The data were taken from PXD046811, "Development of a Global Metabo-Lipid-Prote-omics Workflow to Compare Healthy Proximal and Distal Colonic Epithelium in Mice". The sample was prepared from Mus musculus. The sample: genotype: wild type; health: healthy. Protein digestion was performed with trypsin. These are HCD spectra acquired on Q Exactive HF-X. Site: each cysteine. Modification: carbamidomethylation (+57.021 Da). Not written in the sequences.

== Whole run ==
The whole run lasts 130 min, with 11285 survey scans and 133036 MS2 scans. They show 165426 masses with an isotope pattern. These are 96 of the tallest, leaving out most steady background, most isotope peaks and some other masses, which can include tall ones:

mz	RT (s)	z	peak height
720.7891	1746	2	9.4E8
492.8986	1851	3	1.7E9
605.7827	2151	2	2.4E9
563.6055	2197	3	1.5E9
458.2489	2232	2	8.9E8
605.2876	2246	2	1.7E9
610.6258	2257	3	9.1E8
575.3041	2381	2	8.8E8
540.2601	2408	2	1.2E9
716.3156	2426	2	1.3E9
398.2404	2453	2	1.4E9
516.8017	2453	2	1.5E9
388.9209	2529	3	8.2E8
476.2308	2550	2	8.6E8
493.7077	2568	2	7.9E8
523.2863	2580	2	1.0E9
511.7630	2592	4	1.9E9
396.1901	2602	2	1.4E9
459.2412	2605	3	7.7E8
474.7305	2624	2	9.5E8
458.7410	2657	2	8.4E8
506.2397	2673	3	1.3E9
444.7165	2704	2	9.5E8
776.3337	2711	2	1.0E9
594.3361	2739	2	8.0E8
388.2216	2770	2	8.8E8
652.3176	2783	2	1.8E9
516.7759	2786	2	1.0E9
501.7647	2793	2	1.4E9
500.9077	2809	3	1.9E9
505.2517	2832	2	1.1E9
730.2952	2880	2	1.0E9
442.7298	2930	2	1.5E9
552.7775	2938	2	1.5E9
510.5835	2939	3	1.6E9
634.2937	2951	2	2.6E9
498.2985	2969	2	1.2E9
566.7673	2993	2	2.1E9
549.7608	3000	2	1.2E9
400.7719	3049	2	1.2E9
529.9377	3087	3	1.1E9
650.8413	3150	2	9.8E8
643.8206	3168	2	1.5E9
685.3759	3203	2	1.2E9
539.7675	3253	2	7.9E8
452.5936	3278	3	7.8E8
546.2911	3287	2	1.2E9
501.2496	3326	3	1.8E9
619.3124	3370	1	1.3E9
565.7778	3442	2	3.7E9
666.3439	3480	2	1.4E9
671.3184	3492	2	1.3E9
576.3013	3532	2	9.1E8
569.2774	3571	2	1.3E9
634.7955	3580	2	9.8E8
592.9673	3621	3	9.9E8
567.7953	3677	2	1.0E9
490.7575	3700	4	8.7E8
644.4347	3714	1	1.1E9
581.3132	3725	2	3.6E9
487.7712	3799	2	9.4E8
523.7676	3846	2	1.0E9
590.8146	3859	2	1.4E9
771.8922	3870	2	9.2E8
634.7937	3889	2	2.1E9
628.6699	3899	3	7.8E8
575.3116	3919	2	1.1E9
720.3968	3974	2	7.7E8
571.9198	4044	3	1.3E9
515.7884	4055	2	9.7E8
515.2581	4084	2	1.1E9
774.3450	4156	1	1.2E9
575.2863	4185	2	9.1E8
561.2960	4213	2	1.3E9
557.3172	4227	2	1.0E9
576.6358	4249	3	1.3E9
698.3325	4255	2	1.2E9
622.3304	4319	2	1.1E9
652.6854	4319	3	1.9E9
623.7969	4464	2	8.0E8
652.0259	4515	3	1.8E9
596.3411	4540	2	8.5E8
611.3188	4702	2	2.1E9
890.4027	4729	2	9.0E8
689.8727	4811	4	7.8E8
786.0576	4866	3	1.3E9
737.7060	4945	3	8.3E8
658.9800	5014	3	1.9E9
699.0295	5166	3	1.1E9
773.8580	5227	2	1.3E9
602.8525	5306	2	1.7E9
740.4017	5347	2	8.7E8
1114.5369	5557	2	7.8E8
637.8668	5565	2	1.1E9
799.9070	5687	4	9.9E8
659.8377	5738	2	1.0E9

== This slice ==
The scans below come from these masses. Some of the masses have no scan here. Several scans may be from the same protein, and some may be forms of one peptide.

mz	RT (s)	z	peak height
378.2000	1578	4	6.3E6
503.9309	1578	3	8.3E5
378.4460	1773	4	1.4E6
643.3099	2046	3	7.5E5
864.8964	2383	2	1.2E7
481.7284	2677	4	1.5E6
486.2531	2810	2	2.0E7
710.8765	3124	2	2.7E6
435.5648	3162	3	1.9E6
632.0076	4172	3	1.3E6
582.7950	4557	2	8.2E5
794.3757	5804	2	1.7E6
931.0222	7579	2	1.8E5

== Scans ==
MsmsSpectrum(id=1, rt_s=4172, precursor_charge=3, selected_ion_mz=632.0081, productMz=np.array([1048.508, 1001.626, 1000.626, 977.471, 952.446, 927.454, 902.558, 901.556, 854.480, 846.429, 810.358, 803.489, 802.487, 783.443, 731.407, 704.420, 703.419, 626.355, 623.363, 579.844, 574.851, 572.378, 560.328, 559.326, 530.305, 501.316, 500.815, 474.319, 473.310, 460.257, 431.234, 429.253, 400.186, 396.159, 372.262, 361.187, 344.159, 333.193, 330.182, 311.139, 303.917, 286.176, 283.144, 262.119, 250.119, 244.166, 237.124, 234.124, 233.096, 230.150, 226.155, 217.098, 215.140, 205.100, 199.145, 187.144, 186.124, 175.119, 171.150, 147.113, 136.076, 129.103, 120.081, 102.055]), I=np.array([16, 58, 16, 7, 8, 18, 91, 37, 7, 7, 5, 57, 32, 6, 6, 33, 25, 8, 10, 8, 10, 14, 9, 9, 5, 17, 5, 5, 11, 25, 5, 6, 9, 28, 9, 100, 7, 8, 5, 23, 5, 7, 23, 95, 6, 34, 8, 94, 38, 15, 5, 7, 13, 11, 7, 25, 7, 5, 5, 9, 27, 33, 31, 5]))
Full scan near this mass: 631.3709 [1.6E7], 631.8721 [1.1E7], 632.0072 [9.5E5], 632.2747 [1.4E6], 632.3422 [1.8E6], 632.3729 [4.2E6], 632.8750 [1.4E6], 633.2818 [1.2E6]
Shortlist:
1. RQVLEGEDIAYKFTPK, high, 90%
Fragment matches:
244.166: y2
129.103: y1-H2O
120.081: immonium F
136.076: immonium Y
927.454: b8
147.113: y1
333.193: b6-H2O^2+
854.480: y7
783.443: y6
226.155: y2-H2O
102.055: immonium E
Another precursor seems to contribute: NFVVVMVTKPK, charge 2, m/z 631.37; its peaks: b2 262.119, b3 361.187, y3 372.262, b4 460.257, y4 473.310, b5 559.326, y5 572.378, y6 703.419, y7 802.487, y8 901.556, y9 1000.626

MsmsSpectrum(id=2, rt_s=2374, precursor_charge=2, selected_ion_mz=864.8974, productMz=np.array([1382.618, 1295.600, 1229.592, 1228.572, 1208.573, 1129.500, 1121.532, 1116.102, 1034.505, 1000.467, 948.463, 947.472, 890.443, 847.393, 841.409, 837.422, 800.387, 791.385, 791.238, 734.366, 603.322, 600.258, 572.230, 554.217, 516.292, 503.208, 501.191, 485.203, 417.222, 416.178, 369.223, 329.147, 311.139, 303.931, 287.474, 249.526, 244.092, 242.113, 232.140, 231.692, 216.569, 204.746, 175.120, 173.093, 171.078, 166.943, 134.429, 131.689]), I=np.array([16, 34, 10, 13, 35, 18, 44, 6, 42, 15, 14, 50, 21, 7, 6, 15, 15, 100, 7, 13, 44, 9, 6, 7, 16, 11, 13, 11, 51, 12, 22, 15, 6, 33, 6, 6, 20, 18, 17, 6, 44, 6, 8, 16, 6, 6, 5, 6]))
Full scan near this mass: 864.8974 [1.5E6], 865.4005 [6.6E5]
Shortlist:
1. ATSSSSSSSGVGMSVGQGR, very high, 99%
Fragment matches:
791.385: y8
417.222: y4
947.472: y10
1121.532: y12
603.322: y6
1034.505: y11
1208.573: y13
1295.600: y14
890.443: y9
242.113: b3-H2O
232.140: y2
516.292: y5
1382.618: y15
173.093: b2
329.147: b4-H2O
734.366: y7
416.178: b5-H2O
503.208: b6-H2O
175.120: y1

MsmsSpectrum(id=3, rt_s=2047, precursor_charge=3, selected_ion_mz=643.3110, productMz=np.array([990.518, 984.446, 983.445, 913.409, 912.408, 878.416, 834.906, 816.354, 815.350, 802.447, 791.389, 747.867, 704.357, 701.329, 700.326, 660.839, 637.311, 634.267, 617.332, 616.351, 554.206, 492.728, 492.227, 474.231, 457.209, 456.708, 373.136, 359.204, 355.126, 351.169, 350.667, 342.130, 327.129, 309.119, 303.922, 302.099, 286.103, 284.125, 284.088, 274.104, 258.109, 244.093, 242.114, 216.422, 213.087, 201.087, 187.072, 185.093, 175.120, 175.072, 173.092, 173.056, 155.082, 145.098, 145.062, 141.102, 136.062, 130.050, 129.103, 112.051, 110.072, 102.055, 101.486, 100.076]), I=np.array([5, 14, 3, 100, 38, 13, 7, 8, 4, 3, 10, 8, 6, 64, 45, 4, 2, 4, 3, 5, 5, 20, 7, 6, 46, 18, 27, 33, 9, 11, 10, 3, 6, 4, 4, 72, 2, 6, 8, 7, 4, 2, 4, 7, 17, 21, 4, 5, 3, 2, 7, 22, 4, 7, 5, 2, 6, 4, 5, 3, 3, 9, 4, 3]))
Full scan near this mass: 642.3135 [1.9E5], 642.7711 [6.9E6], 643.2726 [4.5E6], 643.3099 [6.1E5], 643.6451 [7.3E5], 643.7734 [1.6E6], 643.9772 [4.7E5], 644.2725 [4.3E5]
Shortlist:
1. ATSSSSSSSGVGMSVGQGR[+14.0157]GK, very low, 35%
Fragment matches:
878.416: y19^2+
791.389: y17^2+
747.867: y16^2+
173.092: b2
145.098: a2
834.906: y18^2+
704.357: y15^2+
990.518: y10
129.103: y1-H2O
616.351: y6
155.082: b2-H2O
242.114: b3-H2O
660.839: y14^2+
617.332: y13^2+
802.447: y8
637.311: prec-H2O^3+

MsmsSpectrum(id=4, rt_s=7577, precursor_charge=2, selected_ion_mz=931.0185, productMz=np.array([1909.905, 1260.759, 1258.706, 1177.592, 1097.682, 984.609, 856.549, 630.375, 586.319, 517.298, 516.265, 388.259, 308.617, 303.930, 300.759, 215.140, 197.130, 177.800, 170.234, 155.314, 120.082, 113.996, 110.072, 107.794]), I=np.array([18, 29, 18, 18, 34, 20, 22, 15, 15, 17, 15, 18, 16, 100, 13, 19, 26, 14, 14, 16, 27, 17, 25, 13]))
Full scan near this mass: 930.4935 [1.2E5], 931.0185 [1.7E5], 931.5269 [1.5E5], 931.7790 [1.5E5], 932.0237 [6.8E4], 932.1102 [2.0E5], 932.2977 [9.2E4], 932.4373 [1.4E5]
Shortlist:
1. LTEADAYLQILIEQLK, very high, 99%
Fragment matches:
1097.682: y9
1260.759: y10
197.130: b2-H2O
856.549: y7
984.609: y8
215.140: b2
388.259: y3
517.298: y4
630.375: y5

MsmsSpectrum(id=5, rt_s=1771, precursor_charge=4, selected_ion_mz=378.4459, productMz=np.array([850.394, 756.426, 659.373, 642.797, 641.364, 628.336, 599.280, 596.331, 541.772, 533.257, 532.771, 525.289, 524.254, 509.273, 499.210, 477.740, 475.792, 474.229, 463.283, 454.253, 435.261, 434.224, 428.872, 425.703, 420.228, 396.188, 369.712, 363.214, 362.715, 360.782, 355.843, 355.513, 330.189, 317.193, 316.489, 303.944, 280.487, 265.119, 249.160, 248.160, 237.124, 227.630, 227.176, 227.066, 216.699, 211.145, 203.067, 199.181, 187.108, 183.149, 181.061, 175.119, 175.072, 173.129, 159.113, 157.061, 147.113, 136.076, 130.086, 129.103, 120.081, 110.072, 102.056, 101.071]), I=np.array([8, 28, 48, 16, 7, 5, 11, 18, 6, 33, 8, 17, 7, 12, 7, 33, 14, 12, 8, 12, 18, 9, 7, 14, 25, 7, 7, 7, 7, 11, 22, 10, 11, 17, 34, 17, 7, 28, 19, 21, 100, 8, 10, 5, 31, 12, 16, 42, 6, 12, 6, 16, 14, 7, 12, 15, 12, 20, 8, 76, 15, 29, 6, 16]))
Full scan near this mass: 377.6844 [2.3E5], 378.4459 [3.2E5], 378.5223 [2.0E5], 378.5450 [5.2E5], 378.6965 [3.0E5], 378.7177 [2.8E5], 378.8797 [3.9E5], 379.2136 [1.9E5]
Shortlist:
1. LLSDQN[+0.9840]DKAAHAAR, very high, 98%
Fragment matches:
199.181: a2
533.257: y10-NH3^2+
477.740: y9^2+
110.072: immonium H
420.228: y8^2+
596.331: y6
525.289: y5
317.193: y3
642.797: y12^2+
101.071: immonium Q
175.119: y1
454.253: y4
599.280: y11^2+
227.176: b2
227.630: y4^2+
532.771: y10-H2O^2+
280.487: y8^3+
362.715: y7^2+
428.872: y12^3+
541.772: y10^2+

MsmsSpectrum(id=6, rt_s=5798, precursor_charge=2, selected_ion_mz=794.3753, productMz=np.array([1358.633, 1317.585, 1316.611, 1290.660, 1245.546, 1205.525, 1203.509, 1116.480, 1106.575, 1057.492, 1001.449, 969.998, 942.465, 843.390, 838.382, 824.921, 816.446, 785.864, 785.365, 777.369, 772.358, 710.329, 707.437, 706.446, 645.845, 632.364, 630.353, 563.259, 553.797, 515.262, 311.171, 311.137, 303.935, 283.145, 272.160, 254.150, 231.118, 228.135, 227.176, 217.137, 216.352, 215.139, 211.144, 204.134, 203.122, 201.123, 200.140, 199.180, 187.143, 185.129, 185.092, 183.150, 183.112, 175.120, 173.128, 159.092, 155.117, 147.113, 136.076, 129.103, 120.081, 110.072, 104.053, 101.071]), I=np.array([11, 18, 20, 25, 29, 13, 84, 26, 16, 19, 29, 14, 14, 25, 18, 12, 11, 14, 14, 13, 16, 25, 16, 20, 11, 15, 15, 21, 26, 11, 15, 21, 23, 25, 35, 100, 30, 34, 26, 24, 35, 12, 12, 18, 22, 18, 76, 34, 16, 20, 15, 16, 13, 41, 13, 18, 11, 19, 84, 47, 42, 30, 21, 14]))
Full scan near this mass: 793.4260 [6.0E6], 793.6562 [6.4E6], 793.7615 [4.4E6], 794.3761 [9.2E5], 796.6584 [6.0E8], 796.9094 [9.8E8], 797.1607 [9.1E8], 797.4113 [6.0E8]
Shortlist:
1. GTLLSDYQFSWDR, very high, 99%
Fragment matches:
254.150: b3-H2O
1203.509: y9
136.076: immonium Y
120.081: immonium F
175.120: y1
272.160: b3
1001.449: y7
1116.480: y8
710.329: y5
563.259: y4
838.382: y6
159.092: immonium W
785.864: prec-NH3^2+
101.071: immonium Q
785.365: prec-H2O^2+

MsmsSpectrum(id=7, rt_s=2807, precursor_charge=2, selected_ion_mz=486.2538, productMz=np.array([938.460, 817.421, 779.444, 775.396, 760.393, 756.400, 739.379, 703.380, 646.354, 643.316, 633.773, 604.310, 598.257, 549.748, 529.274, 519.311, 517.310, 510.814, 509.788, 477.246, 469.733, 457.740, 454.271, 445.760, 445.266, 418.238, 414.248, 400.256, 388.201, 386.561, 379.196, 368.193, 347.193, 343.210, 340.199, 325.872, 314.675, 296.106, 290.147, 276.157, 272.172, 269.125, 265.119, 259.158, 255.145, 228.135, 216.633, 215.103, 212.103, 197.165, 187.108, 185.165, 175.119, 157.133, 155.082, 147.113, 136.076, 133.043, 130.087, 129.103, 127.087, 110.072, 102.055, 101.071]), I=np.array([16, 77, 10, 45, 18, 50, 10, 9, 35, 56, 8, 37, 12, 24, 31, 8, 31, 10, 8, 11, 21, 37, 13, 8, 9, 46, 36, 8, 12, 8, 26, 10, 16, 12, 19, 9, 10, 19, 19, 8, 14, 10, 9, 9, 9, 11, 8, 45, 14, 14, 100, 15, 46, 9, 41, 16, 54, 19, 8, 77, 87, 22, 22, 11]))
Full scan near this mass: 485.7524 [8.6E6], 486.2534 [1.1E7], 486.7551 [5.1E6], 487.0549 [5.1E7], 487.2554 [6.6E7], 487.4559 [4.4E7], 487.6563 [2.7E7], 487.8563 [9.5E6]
Shortlist:
1. GPGGVWAAEK, very high, 99%
Fragment matches:
127.087: a2
817.421: y8
129.103: y1-H2O
155.082: b2
604.310: y5
457.740: y9^2+
102.055: immonium E
340.199: a5
760.393: y7
347.193: y3
147.113: y1
212.103: b3
477.246: prec-H2O^2+
269.125: b4
368.193: b5
703.380: y6
276.157: y2
130.087: y1-NH3

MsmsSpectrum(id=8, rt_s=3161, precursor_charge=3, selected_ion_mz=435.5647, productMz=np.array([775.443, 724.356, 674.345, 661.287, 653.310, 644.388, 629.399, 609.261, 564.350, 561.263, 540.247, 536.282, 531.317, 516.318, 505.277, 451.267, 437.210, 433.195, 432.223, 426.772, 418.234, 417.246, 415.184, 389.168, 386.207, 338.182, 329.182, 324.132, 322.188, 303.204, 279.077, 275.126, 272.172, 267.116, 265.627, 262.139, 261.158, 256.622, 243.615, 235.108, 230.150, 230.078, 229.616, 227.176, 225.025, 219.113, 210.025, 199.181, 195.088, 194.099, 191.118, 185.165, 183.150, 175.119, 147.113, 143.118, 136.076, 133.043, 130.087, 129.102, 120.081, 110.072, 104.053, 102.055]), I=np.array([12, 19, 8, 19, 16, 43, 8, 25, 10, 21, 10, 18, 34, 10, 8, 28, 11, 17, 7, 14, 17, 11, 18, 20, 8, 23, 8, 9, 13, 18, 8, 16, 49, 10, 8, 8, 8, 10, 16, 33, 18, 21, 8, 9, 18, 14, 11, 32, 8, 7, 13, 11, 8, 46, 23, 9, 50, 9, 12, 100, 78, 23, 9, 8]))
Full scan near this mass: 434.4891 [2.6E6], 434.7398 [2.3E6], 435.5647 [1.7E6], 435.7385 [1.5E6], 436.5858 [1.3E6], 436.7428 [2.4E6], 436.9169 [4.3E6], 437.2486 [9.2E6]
Shortlist:
1. HHGTPMLLDGVK, very high, 99%
Fragment matches:
129.102: y1-H2O
644.388: y6
531.317: y5
110.072: immonium H
147.113: y1
661.287: b6
415.184: b4-H2O
303.204: y3
418.234: y4
433.195: b4
275.126: b2
130.087: y1-NH3
775.443: y7
256.622: b5-H2O^2+
104.053: immonium M
265.627: b5^2+

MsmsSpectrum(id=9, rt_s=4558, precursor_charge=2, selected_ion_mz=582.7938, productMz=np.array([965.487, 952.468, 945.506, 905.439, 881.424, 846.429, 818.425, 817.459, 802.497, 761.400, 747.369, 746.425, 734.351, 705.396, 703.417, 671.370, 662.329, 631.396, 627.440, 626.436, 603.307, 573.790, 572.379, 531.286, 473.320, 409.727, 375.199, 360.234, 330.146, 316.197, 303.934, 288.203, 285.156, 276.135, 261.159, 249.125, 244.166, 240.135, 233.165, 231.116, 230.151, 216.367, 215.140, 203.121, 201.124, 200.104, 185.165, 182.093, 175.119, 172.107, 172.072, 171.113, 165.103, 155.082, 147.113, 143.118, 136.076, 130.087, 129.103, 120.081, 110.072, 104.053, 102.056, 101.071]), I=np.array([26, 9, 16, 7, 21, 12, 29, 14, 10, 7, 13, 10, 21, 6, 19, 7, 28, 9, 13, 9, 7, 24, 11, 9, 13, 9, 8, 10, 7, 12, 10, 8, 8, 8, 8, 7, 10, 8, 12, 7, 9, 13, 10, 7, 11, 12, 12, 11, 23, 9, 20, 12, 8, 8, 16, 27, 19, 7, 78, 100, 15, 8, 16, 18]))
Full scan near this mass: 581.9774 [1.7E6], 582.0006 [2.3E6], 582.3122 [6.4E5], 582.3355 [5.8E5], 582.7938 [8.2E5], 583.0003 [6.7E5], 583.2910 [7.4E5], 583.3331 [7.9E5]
Shortlist:
1. QAFGVMNELR, very high, 99%
Fragment matches:
120.081: immonium F
818.425: y7
662.329: y5
965.487: y8
573.790: prec-H2O^2+
175.119: y1
101.071: a1
102.056: immonium E
200.104: b2
182.093: b2-H2O
531.286: y4
172.107: a2
104.053: immonium M
288.203: y2
276.135: internal AFG
330.146: b3-NH3
761.400: y6
Another precursor seems to contribute: IDEKNFVVVMVTKPK, charge 3, m/z 583.00; its peaks: y1 147.113, y2 244.166, y5 572.379, y6 703.417, b6 747.369, b8 945.506

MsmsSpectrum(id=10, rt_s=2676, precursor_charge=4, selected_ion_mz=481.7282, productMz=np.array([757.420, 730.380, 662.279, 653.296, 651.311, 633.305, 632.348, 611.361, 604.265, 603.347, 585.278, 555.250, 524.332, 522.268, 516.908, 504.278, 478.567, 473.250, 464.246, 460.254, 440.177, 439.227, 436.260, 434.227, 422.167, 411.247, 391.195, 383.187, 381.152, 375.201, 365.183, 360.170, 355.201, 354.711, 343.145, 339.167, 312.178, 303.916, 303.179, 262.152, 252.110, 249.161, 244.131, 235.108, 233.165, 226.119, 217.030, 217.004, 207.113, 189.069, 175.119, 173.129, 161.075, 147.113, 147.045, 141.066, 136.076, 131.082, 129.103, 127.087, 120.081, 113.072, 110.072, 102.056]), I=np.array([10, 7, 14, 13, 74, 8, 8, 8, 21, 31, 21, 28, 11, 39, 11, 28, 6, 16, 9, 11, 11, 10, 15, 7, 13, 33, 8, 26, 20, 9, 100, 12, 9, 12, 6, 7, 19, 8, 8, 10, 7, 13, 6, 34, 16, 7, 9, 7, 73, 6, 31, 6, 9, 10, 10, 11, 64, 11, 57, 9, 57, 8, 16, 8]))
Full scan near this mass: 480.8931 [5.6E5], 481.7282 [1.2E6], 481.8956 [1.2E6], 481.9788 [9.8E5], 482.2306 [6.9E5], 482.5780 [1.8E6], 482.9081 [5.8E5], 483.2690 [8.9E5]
Shortlist:
1. LFDDKLQNCKDDEQR, very high, 99%
Fragment matches:
120.081: immonium F
175.119: y1
555.250: y13^3+
604.265: y14^3+
233.165: a2
662.279: y5
653.296: y10^2+
516.908: y12^3+
303.179: y2
102.056: immonium E
478.567: y11^3+

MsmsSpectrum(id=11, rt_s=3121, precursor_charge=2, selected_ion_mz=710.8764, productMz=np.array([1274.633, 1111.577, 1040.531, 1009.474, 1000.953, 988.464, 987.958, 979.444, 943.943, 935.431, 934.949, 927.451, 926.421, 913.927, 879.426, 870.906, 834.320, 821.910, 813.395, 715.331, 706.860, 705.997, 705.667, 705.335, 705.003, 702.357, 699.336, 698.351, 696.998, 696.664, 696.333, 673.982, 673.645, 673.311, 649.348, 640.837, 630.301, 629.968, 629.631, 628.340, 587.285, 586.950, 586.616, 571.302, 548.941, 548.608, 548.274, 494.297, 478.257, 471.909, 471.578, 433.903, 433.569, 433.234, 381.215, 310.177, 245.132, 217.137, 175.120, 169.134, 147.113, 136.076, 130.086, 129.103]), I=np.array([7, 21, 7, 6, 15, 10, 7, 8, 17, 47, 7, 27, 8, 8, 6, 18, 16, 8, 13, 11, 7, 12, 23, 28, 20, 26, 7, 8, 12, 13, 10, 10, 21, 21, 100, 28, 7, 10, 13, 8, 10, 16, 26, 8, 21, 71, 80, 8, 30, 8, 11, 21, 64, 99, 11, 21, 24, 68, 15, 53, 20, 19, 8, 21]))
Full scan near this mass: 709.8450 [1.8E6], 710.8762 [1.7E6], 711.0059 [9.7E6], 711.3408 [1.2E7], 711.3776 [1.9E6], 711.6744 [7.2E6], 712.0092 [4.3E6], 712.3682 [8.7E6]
Against scan 1, the neutral mass is about 473.26 Da lighter. Recurring here: that scan's b8 and y1. Shifted by that mass: scan 1's y6 to 310.177 (y2 here), y7 to 381.215 (y3 here).
Shortlist:
1. RQVLEGEDIAYK, high, 90%
Fragment matches:
927.451: b8
702.357: prec-NH3^2+
310.177: y2
129.103: y1-H2O
1111.577: b10
147.113: y1
136.076: immonium Y
381.215: y3
494.297: y4
130.086: y1-NH3
1274.633: b11
1040.531: b9

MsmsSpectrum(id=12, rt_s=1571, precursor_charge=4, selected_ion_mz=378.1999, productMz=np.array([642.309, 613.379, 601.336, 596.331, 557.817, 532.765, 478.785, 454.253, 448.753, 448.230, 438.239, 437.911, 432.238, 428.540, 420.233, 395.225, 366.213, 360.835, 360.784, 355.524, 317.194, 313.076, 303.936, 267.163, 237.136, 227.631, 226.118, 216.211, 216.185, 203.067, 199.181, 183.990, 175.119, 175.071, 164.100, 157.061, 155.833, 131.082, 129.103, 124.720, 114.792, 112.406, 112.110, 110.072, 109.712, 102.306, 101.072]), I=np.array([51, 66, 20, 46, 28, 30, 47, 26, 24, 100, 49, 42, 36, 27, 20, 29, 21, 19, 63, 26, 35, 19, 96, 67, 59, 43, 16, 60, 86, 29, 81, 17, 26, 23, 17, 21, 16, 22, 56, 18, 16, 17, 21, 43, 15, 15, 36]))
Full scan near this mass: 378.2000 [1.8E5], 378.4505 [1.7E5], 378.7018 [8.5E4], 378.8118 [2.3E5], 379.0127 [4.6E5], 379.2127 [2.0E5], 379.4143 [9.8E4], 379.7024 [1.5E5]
Against scan 5, the neutral mass is about 0.98 Da lighter. Shared peaks include scan 5's y1, y3, y4, y4^2+, y6 and y8^2+. Shifted by that mass, divided by the ion's charge: that scan's y12^2+ to 642.309, y12^3+ to 428.540.
Shortlist:
1. LLSDQNDKAAHAAR, high, 90%
Fragment matches:
199.181: a2
642.309: y12^2+
596.331: y6
227.631: y4^2+
110.072: immonium H
101.072: immonium Q
317.194: y3
532.765: y10-NH3^2+
428.540: y12^3+
454.253: y4
175.119: y1
420.233: y8^2+

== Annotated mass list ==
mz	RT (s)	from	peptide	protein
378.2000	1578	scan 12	LLSDQNDKAAHAAR	Lmnb2
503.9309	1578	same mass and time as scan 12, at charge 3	LLSDQNDKAAHAAR	Lmnb2
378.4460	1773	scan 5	LLSDQN[+0.9840]DKAAHAAR	Lmnb2
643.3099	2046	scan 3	ATSSSSSSSGVGMSVGQGR[+14.0157]GK (only a guess)	Lmnb2, if the peptide is right
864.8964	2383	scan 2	ATSSSSSSSGVGMSVGQGR	Lmnb2
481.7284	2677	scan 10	LFDDKLQNCKDDEQR	Osbpl9
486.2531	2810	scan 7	GPGGVWAAEK	Saa1 (or a close relative)
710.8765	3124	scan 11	RQVLEGEDIAYK	Lmnb2
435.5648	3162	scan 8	HHGTPMLLDGVK	Adissp
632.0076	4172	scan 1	RQVLEGEDIAYKFTPK	Lmnb2
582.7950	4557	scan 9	QAFGVMNELR	Keap1
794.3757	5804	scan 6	GTLLSDYQFSWDR	Rars2
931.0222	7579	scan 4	LTEADAYLQILIEQLK	Osbpl9

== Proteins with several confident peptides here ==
- Scans 1, 2, 5, 11 and 12: 4 peptides of Lamin-B2 (Lmnb2, P21619). These scans cover residues 269-282, 395-413 and 481-496 of its 596 residues. Scan 3 may belong here too.
- Scans 4 and 10: 2 peptides of Oxysterol-binding protein-related protein 9 (Osbpl9, A2A8Z1). These scans cover residues 123-153 of its 736 residues.